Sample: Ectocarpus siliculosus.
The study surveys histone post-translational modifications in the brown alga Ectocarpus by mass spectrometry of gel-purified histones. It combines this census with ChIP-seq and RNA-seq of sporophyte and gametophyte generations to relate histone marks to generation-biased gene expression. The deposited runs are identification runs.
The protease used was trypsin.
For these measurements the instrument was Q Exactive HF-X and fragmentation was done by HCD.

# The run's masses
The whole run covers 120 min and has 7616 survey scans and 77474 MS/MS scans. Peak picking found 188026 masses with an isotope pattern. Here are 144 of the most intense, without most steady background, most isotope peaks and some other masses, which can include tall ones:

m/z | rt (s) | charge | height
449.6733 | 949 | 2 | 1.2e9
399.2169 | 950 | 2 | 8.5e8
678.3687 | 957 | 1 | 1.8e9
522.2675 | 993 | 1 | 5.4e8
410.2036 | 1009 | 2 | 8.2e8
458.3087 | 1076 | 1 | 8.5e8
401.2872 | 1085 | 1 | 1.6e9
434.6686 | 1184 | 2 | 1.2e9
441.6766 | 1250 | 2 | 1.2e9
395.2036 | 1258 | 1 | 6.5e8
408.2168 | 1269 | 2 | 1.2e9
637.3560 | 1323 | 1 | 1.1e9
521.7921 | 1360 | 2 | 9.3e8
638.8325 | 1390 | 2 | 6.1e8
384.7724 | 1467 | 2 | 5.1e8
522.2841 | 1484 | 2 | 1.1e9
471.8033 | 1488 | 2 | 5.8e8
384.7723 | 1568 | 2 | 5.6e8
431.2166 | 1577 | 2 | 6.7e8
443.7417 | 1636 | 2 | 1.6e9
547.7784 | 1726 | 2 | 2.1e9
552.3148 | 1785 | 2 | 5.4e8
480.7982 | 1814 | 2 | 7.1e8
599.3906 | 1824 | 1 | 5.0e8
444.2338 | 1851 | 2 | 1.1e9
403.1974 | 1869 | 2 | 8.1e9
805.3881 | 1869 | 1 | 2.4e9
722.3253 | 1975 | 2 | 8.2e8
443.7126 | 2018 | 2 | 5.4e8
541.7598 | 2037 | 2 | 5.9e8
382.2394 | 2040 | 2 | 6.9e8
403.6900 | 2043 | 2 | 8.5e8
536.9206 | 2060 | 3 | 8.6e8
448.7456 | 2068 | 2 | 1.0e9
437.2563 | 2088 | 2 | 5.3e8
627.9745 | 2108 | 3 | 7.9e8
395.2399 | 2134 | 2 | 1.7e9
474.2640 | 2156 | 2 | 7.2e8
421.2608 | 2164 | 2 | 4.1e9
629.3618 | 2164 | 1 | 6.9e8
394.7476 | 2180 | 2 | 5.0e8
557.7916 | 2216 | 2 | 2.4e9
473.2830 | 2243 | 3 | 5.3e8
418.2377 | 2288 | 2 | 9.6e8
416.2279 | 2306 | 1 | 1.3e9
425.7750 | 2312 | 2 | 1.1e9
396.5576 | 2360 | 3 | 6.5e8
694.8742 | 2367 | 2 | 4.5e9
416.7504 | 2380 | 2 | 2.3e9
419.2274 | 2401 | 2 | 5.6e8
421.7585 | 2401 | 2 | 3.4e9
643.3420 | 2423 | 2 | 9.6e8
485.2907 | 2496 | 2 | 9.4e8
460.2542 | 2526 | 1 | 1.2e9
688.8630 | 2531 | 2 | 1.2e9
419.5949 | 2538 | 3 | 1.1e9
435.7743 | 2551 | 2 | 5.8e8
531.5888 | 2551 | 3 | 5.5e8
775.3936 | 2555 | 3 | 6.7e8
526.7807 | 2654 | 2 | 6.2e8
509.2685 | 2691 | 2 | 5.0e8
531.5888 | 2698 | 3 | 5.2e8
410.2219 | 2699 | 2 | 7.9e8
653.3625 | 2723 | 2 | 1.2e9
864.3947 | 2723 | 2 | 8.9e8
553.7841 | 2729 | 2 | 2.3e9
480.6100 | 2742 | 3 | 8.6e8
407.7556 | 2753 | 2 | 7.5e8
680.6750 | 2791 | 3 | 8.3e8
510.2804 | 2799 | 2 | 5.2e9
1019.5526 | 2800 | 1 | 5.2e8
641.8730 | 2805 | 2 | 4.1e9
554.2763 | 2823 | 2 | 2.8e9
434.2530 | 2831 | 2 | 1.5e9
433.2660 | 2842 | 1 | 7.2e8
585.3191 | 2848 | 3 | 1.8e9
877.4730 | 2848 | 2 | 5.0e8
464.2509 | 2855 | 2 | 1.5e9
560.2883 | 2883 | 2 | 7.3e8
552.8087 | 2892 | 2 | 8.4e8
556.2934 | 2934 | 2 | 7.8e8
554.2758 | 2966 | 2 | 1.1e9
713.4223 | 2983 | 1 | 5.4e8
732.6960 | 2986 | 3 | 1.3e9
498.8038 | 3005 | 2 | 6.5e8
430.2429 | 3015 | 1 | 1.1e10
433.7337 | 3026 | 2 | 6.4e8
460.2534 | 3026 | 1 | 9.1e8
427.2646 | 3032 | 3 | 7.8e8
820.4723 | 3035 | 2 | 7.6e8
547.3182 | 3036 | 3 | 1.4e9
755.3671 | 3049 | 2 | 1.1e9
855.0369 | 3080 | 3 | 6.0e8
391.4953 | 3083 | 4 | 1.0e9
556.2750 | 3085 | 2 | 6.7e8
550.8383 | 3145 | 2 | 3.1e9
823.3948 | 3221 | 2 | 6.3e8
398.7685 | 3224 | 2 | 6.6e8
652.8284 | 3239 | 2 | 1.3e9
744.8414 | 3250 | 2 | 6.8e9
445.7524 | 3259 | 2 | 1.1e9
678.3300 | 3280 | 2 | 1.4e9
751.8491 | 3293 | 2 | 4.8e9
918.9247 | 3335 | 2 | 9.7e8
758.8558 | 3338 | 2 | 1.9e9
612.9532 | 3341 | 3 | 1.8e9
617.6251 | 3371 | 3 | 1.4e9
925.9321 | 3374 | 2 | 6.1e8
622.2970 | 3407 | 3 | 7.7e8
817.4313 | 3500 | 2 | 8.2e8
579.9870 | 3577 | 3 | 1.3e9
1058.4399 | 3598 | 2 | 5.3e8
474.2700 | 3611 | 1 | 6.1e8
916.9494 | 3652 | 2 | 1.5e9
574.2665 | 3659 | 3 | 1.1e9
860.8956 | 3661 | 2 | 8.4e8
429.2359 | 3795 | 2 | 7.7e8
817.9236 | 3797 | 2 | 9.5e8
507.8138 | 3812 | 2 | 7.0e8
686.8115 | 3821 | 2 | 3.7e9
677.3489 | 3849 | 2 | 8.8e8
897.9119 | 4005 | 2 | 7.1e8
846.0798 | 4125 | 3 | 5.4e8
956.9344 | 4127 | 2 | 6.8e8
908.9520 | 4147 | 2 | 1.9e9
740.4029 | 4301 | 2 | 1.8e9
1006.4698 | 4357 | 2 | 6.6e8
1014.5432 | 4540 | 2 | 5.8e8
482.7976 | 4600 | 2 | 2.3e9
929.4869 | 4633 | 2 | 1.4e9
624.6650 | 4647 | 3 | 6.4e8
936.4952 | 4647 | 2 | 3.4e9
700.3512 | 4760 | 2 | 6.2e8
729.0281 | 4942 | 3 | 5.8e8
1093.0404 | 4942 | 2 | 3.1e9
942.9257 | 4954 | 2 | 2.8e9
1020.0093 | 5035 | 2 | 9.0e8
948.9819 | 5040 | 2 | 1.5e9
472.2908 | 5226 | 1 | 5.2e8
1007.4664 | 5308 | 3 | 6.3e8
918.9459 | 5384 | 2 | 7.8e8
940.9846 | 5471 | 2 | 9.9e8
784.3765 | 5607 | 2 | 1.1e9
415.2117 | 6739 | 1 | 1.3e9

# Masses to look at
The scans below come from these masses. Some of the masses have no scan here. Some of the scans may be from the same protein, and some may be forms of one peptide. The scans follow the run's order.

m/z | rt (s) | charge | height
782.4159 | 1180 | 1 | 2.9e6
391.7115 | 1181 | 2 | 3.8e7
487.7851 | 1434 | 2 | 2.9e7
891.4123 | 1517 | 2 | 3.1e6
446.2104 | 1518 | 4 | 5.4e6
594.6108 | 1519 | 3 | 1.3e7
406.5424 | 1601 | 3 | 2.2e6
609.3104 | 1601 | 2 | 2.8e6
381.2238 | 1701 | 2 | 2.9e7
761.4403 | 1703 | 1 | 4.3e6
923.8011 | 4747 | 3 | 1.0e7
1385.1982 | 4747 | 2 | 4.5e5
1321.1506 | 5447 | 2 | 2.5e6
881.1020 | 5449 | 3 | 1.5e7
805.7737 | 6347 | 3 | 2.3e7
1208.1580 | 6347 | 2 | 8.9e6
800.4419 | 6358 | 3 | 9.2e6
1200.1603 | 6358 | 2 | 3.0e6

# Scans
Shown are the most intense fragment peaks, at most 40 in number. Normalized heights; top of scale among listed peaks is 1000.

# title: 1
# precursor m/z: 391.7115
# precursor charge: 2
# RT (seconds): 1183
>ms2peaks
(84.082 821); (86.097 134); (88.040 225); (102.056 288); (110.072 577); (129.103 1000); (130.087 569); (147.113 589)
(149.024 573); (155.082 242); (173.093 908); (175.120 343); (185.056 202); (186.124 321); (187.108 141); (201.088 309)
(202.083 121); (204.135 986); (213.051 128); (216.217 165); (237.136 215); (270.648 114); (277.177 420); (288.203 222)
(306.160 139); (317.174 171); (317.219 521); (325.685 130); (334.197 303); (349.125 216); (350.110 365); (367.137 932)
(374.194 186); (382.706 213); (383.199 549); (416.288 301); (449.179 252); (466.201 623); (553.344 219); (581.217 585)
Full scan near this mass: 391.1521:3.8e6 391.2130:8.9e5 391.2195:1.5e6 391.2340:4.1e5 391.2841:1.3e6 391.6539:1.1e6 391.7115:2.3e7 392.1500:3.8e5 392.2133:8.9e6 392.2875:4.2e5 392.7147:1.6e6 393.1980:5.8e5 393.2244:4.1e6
Ion assignments: 147.11 -> y1, 204.14 -> y2, 317.22 -> y3, 416.29 -> y4, 553.34 -> y5, 277.18 -> y5(2+), 334.20 -> y6(2+), 367.14 -> b3, 466.20 -> b4, 129.10 -> y1-18, 130.09 -> y1-17, 186.12 -> y2-18, 187.11 -> y2-17, 325.69 -> y6-17(2+), 213.05 -> b2-17, 349.13 -> b3-18, 350.11 -> b3-17, 449.18 -> b4-17, 88.04 -> a1, 202.08 -> a2, 382.71 -> parent-18(2+), 383.20 -> parent-17(2+), 237.14 -> int. HV, 84.08 -> K-17 immonium, 86.10 -> L/I immonium, 110.07 -> H immonium
Ranking: {"DNHVLGK": 0.99}
From: Molecular chaperones GRP78/BiP/KAR2, HSP70 superfamily (HSP, D7FQC8)

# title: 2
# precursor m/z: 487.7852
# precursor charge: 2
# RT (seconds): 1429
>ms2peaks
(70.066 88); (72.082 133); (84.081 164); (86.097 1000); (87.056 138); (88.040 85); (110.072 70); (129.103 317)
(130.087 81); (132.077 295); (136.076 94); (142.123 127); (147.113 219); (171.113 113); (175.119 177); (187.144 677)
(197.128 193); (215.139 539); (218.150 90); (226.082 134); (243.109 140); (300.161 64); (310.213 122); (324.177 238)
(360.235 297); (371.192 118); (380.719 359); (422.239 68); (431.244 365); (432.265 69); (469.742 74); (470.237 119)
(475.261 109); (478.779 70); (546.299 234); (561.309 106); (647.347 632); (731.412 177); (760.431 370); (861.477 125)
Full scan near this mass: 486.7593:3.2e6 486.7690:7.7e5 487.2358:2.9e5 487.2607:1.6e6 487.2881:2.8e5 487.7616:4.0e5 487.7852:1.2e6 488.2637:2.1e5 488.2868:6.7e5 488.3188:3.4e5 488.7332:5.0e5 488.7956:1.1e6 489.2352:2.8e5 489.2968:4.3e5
Ion assignments: 175.12 -> y1, 360.24 -> y3, 475.26 -> y4, 546.30 -> y5, 647.35 -> y6, 324.18 -> y6(2+), 760.43 -> y7, 380.72 -> y7(2+), 861.48 -> y8, 431.24 -> y8(2+), 215.14 -> b2, 422.24 -> y8-18(2+), 197.13 -> b2-18, 310.21 -> b3-18, 187.14 -> a2, 478.78 -> parent-18(2+), 84.08 -> K-17 immonium, 86.10 -> L/I immonium, 88.04 -> D immonium
Ranking: {"ITITADKGR": 0.99}
From: Molecular chaperones GRP78/BiP/KAR2, HSP70 superfamily (HSP, D7FQC8)

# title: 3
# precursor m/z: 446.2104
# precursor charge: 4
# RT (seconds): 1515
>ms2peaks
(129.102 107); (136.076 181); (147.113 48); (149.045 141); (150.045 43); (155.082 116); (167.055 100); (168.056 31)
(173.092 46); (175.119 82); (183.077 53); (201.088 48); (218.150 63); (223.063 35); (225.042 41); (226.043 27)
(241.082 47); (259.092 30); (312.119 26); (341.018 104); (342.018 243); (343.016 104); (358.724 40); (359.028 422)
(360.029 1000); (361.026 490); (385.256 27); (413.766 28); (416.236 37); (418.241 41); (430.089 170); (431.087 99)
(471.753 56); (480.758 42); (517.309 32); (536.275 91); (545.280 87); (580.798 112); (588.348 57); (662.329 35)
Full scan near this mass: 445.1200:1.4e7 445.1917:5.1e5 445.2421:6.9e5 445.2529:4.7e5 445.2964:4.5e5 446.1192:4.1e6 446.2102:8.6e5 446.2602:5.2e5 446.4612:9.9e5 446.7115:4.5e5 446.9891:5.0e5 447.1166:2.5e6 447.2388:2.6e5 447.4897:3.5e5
Ion assignments: 175.12 -> y1, 418.24 -> y3, 517.31 -> y4, 588.35 -> y5, 358.72 -> y6(2+), 416.24 -> y7(2+), 480.76 -> y8(2+), 545.28 -> y9(2+), 580.80 -> y10(2+), 662.33 -> y11(2+), 201.09 -> b2, 471.75 -> y8-18(2+), 536.28 -> y9-18(2+), 183.08 -> b2-18, 312.12 -> b3-18, 173.09 -> a2, 136.08 -> Y immonium
Ranking: {"EAEEYAEEDKAVKDR": 0.99}
From: Molecular chaperones GRP78/BiP/KAR2, HSP70 superfamily (HSP, D7FQC8)

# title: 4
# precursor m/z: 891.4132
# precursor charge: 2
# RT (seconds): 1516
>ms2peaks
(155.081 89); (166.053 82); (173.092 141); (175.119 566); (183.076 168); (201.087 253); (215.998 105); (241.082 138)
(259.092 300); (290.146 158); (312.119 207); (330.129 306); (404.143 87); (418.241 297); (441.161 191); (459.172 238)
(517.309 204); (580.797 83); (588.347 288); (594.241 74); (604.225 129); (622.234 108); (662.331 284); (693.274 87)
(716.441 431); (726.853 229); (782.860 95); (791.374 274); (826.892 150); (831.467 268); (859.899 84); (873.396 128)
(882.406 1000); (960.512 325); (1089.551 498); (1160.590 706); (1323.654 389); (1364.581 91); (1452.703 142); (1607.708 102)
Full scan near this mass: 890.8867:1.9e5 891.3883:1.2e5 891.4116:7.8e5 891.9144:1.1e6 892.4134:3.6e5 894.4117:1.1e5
The same neutral mass as scan 3, in a different charge state and at about the same time. Shared peaks include that scan's b2, y1, y3, y4, y5, y10(2+) and y11(2+).
Ion assignments: 175.12 -> y1, 290.15 -> y2, 418.24 -> y3, 517.31 -> y4, 588.35 -> y5, 716.44 -> y6, 831.47 -> y7, 960.51 -> y8, 1089.55 -> y9, 1160.59 -> y10, 580.80 -> y10(2+), 1323.65 -> y11, 662.33 -> y11(2+), 1452.70 -> y12, 726.85 -> y12(2+), 791.37 -> y13(2+), 826.89 -> y14(2+), 201.09 -> b2, 330.13 -> b3, 459.17 -> b4, 622.23 -> b5, 693.27 -> b6, 1364.58 -> b12, 1607.71 -> b14, 782.86 -> y13-17(2+), 183.08 -> b2-18, 312.12 -> b3-18, 441.16 -> b4-18, 604.23 -> b5-18, 173.09 -> a2, 594.24 -> a5, 882.41 -> parent-18(2+), 241.08 -> int. EE-18, 259.09 -> int. EE
Ranking: {"EAEEYAEEDKAVKDR": 0.99}
From: Molecular chaperones GRP78/BiP/KAR2, HSP70 superfamily (HSP, D7FQC8)

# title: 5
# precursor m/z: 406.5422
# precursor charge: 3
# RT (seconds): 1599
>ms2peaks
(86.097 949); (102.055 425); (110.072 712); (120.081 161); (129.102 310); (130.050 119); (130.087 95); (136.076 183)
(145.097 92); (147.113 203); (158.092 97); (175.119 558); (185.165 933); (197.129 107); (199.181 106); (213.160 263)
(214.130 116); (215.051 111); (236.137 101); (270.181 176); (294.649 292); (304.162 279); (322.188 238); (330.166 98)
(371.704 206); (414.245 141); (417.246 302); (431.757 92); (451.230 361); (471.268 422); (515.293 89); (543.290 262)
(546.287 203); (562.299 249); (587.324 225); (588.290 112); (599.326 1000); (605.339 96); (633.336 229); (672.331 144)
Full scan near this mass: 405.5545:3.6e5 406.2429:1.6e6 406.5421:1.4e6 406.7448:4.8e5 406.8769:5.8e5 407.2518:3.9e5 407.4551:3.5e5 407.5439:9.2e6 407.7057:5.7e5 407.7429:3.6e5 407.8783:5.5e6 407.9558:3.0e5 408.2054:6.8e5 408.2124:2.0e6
Ion assignments: 175.12 -> y1, 304.16 -> y2, 417.25 -> y3, 546.29 -> y4, 214.13 -> b2, 414.25 -> b4, 543.29 -> b5, 672.33 -> b6, 158.09 -> y1-17, 515.29 -> a5, 330.17 -> int. LSE, 86.10 -> L/I immonium, 102.06 -> E immonium
Ranking: {"GRLSEEEIER": 0.99}
From: Molecular chaperones GRP78/BiP/KAR2, HSP70 superfamily (HSP, D7FQC8)

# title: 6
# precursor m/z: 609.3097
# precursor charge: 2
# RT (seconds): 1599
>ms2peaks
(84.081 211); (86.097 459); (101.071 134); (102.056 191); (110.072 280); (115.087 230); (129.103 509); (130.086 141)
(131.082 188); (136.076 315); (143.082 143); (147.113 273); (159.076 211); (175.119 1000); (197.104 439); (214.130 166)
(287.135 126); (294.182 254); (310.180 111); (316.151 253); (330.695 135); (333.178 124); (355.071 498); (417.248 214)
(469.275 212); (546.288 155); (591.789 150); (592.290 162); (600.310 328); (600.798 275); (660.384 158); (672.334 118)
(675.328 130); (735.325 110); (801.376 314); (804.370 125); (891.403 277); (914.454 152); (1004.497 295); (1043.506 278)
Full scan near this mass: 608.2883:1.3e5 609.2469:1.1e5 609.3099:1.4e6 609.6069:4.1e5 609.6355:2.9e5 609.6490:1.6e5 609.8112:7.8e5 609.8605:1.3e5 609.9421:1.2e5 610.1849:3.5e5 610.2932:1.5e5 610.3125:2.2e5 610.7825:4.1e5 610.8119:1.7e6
Same neutral mass as scan 5, in a different charge state and at about the same time. The peaks in common include that scan's b2, b6, y1, y3 and y4.
Ion assignments: 175.12 -> y1, 417.25 -> y3, 546.29 -> y4, 675.33 -> y5, 804.37 -> y6, 891.40 -> y7, 1004.50 -> y8, 214.13 -> b2, 672.33 -> b6, 801.38 -> b7, 914.45 -> b8, 1043.51 -> b9, 287.14 -> y2-17, 197.10 -> b2-17, 600.31 -> parent-18(2+), 600.80 -> parent-17(2+), 86.10 -> L/I immonium, 102.06 -> E immonium
Ranking: {"GRLSEEEIER": 0.99}
From: Molecular chaperones GRP78/BiP/KAR2, HSP70 superfamily (HSP, D7FQC8)

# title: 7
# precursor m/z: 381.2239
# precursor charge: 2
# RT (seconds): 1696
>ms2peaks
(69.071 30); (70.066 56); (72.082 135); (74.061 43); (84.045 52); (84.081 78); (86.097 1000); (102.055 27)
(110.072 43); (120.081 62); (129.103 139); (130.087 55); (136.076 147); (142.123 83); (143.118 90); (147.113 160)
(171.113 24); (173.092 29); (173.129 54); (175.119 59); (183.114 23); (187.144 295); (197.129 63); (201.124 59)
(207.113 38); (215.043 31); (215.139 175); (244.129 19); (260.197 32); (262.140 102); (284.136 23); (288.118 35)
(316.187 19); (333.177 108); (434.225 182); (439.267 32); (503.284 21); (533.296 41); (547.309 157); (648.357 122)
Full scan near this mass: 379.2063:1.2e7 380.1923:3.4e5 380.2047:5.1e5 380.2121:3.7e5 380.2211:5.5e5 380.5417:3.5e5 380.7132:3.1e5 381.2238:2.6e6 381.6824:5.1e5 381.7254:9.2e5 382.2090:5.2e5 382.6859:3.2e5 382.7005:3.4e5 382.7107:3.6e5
Against scan 2, this peptide measures about 213.12 Da lighter. Recurring here: that scan's b2. Moved by the same mass: scan 2's y3 to 147.11 (y1 here), y4 to 262.14 (y2 here), y5 to 333.18 (y3 here), y6 to 434.23 (y4 here), y7 to 547.31 (y5 here).
Ion assignments: 147.11 -> y1, 262.14 -> y2, 333.18 -> y3, 434.23 -> y4, 547.31 -> y5, 648.36 -> y6, 215.14 -> b2, 129.10 -> y1-18, 130.09 -> y1-17, 244.13 -> y2-18, 197.13 -> b2-18, 187.14 -> a2, 173.09 -> int. TA, 288.12 -> int. TAD, 316.19 -> int. TIT, 74.06 -> T immonium, 84.08 -> K-17 immonium, 86.10 -> L/I immonium
Ranking: {"ITITADK": 0.95}
From: Molecular chaperones GRP78/BiP/KAR2, HSP70 superfamily (HSP, D7FQC8)

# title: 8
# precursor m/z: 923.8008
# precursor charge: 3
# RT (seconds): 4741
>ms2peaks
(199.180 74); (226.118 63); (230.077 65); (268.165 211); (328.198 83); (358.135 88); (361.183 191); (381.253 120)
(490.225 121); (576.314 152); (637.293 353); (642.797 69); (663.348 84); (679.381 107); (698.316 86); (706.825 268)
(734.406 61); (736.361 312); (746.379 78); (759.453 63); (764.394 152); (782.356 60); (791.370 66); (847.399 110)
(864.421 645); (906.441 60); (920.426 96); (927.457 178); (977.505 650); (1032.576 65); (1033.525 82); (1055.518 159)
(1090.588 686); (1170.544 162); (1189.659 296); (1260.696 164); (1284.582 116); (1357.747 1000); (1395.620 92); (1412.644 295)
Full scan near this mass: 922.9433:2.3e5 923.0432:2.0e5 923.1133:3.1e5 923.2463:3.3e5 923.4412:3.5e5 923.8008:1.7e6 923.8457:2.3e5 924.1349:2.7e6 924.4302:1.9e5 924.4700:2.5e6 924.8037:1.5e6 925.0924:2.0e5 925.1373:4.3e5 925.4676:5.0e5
Ion assignments: 361.18 -> y3, 490.23 -> y4, 637.29 -> y5, 736.36 -> y6, 864.42 -> y7, 977.51 -> y8, 1090.59 -> y9, 1189.66 -> y10, 1260.70 -> y11, 1357.75 -> y12, 679.38 -> y12(2+), 328.20 -> b3, 576.31 -> b5, 663.35 -> b6, 764.39 -> b7, 927.46 -> b8, 1055.52 -> b9, 1170.54 -> b10, 1284.58 -> b11, 642.80 -> b11(2+), 1412.64 -> b12, 706.83 -> b12(2+), 847.40 -> y7-17, 734.41 -> y13-18(2+), 746.38 -> b7-18, 1395.62 -> b12-17, 698.32 -> b12-17(2+), 782.36 -> b14-17(2+), 226.12 -> int. QP, 230.08 -> int. DN, 268.17 -> int. PAV, 358.14 -> int. QDN
Ranking: {"KAQTFSTYQDNQPAVLIQVFEGER": 0.99}
From: Molecular chaperones GRP78/BiP/KAR2, HSP70 superfamily (HSP, D7FQC8)

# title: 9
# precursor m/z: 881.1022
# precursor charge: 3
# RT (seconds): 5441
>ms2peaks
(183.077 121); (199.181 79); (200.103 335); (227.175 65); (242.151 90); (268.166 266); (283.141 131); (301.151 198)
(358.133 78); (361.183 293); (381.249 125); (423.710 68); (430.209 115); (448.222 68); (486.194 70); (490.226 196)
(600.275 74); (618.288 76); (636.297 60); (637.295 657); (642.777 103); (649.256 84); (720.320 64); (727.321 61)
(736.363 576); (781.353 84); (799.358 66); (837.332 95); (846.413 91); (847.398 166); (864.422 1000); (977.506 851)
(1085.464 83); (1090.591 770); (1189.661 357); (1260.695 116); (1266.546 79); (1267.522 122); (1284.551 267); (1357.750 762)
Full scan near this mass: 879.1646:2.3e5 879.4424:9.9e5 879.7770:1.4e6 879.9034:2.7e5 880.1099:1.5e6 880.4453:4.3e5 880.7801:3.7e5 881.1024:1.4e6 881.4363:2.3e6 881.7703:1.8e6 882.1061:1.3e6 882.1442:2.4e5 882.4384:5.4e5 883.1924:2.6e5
Compared with scan 8, the neutral mass is about 128.10 Da lighter. Recurring here: that scan's y5, y6, y7, y8, y9, y10, y11 and y12. Moved by the same mass: scan 8's b3 to 200.10 (b2 here), b5 to 448.22 (b4 here), b7 to 636.30 (b6 here), b8 to 799.36 (b7 here), b12 to 1284.55 (b11 here).
Ion assignments: 361.18 -> y3, 490.23 -> y4, 637.30 -> y5, 736.36 -> y6, 864.42 -> y7, 977.51 -> y8, 1090.59 -> y9, 1189.66 -> y10, 1260.70 -> y11, 1357.75 -> y12, 200.10 -> b2, 301.15 -> b3, 448.22 -> b4, 636.30 -> b6, 799.36 -> b7, 1284.55 -> b11, 846.41 -> y7-18, 847.40 -> y7-17, 423.71 -> y7-18(2+), 183.08 -> b2-17, 283.14 -> b3-18, 430.21 -> b4-18, 618.29 -> b6-18, 781.35 -> b7-18, 1266.55 -> b11-18, 1267.52 -> b11-17, 199.18 -> int. LI-28, 227.18 -> int. LI, 242.15 -> int. IQ, 268.17 -> int. PAV, 358.13 -> int. QDN, 381.25 -> int. PAVL, 486.19 -> int. QDNQ
Ranking: {"AQTFSTYQDNQPAVLIQVFEGER": 0.99}
From: Molecular chaperones GRP78/BiP/KAR2, HSP70 superfamily (HSP, D7FQC8)

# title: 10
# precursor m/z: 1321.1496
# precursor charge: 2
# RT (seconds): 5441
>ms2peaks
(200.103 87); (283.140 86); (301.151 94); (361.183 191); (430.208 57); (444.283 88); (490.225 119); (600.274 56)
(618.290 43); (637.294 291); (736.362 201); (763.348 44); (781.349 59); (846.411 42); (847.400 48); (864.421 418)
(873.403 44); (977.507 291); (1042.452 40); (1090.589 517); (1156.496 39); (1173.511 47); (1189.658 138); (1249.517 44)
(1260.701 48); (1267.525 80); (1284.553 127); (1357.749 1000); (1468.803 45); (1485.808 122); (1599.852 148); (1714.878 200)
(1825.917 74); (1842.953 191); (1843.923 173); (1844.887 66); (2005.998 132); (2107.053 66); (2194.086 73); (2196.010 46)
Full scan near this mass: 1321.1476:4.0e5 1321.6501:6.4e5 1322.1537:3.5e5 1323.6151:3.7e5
The same neutral mass as scan 9, at another charge and at about the same time. Shared peaks include scan 9's y5, y6, y7, y8, y9, y10, y11 and y12.
Ion assignments: 361.18 -> y3, 490.23 -> y4, 637.29 -> y5, 736.36 -> y6, 864.42 -> y7, 977.51 -> y8, 1090.59 -> y9, 1189.66 -> y10, 1260.70 -> y11, 1357.75 -> y12, 1485.81 -> y13, 1599.85 -> y14, 1714.88 -> y15, 1842.95 -> y16, 2006.00 -> y17, 2107.05 -> y18, 2194.09 -> y19, 200.10 -> b2, 301.15 -> b3, 1042.45 -> b9, 1156.50 -> b10, 1284.55 -> b11, 846.41 -> y7-18, 847.40 -> y7-17, 1825.92 -> y16-17, 283.14 -> b3-18, 430.21 -> b4-18, 618.29 -> b6-18, 781.35 -> b7-18, 1267.53 -> b11-17
Ranking: {"AQTFSTYQDNQPAVLIQVFEGER": 0.99}
From: Molecular chaperones GRP78/BiP/KAR2, HSP70 superfamily (HSP, D7FQC8)

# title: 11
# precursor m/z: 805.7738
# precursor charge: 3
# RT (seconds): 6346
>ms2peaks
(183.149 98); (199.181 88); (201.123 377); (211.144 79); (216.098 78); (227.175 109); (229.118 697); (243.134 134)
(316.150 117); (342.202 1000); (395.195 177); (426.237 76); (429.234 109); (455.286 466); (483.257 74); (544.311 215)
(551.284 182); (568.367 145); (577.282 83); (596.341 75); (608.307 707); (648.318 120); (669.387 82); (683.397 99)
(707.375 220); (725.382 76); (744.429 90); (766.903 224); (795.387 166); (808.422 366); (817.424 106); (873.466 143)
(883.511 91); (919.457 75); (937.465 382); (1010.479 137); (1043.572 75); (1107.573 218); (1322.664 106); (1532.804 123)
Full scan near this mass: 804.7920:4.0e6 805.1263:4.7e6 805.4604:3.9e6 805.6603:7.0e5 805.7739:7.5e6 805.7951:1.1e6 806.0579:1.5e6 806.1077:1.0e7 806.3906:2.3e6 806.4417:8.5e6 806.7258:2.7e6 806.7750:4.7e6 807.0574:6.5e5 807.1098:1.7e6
Ion assignments: 395.20 -> y3, 551.28 -> y5, 608.31 -> y6, 707.38 -> y7, 808.42 -> y8, 937.47 -> y9, 1107.57 -> y11, 1322.66 -> y13, 1532.80 -> y15, 766.90 -> y15(2+), 817.42 -> y16(2+), 229.12 -> b2, 342.20 -> b3, 455.29 -> b4, 568.37 -> b5, 683.40 -> b6, 883.51 -> b8, 544.31 -> y6-64, 744.43 -> y8-64, 873.47 -> y9-64, 919.46 -> y9-18, 1043.57 -> y11-64, 201.12 -> a2, 183.15 -> int. PL-28, 199.18 -> int. LL-28, 211.14 -> int. PL, 216.10 -> int. SQ, 227.18 -> int. LL, 316.15 -> int. DVT, 426.24 -> int. PLSQ, 429.23 -> int. LDVT, 483.26 -> int. PLSQG, 596.34 -> int. PLSQGI
Ranking: {"DLLLLDVTPLSQGIETVGGVM[+15.9949]TK": 0.99}
From: Molecular chaperones GRP78/BiP/KAR2, HSP70 superfamily (HSP, D7FQC8)
Likely interfering peptide: LELAQFDELEAFSQFASDLDK, charge 3, m/z 806.06; its peaks: 243.13 -> b2, 577.28 -> y5, 648.32 -> y6, 795.39 -> y7, 1010.48 -> y9

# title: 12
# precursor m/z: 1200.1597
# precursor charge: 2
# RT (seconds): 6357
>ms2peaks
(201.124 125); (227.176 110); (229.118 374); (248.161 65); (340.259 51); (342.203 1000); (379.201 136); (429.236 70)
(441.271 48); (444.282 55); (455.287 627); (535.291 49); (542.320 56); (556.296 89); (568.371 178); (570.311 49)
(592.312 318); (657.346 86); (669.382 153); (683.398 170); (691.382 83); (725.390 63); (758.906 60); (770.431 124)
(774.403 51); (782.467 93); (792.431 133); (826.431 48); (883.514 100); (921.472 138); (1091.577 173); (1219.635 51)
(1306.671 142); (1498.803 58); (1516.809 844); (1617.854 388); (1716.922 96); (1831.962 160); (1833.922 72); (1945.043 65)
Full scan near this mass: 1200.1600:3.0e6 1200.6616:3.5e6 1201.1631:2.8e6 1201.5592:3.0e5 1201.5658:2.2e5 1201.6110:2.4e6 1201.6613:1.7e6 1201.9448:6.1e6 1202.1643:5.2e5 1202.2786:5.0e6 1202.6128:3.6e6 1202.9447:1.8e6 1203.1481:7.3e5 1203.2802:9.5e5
Relative to scan 11, the neutral mass is about 15.99 Da lighter. Shared peaks include that scan's b2, b3, b4, b5, b6 and b8. Shifted by that mass: that scan's y3 to 379.20, y5 to 535.29, y6 to 592.31, y7 to 691.38, y8 to 792.43.
Ion assignments: 248.16 -> y2, 379.20 -> y3, 535.29 -> y5, 592.31 -> y6, 691.38 -> y7, 792.43 -> y8, 921.47 -> y9, 1091.58 -> y11, 1219.64 -> y12, 1306.67 -> y13, 1516.81 -> y15, 758.91 -> y15(2+), 1617.85 -> y16, 1716.92 -> y17, 1831.96 -> y18, 1945.04 -> y19, 229.12 -> b2, 342.20 -> b3, 455.29 -> b4, 568.37 -> b5, 683.40 -> b6, 782.47 -> b7, 883.51 -> b8, 1498.80 -> y15-18, 201.12 -> a2, 227.18 -> int. LL, 340.26 -> int. LLL, 429.24 -> int. LDVT, 441.27 -> int. LLDV
Ranking: {"DLLLLDVTPLSQGIETVGGVMTK": 0.99}
From: Molecular chaperones GRP78/BiP/KAR2, HSP70 superfamily (HSP, D7FQC8)

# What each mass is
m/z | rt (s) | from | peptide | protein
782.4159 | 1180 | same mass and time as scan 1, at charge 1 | DNHVLGK | HSP
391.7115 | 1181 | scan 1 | DNHVLGK | HSP
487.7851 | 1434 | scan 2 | ITITADKGR | HSP
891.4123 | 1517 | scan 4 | EAEEYAEEDKAVKDR | HSP
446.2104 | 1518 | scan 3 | EAEEYAEEDKAVKDR | HSP
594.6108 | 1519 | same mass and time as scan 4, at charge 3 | EAEEYAEEDKAVKDR | HSP
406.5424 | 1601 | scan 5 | GRLSEEEIER | HSP
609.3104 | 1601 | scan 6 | GRLSEEEIER | HSP
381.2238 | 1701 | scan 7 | ITITADK | HSP
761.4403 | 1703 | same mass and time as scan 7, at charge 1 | ITITADK | HSP
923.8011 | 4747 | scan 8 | KAQTFSTYQDNQPAVLIQVFEGER | HSP
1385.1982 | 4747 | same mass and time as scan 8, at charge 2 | KAQTFSTYQDNQPAVLIQVFEGER | HSP
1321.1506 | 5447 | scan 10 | AQTFSTYQDNQPAVLIQVFEGER | HSP
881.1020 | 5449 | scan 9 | AQTFSTYQDNQPAVLIQVFEGER | HSP
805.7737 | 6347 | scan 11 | DLLLLDVTPLSQGIETVGGVM[+15.9949]TK | HSP
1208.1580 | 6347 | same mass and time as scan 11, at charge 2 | DLLLLDVTPLSQGIETVGGVM[+15.9949]TK | HSP
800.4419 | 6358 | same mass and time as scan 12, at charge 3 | DLLLLDVTPLSQGIETVGGVMTK | HSP
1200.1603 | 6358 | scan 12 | DLLLLDVTPLSQGIETVGGVMTK | HSP

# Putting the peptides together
- Scans 1, 2, 3, 4, 5, 6, 7, 8, 9, 10, 11 and 12: 8 peptides of Molecular chaperones GRP78/BiP/KAR2, HSP70 superfamily (HSP, D7FQC8). These scans cover residues 415-437, 449-472, 477-483, 526-542 and 546-560 of its 657 residues.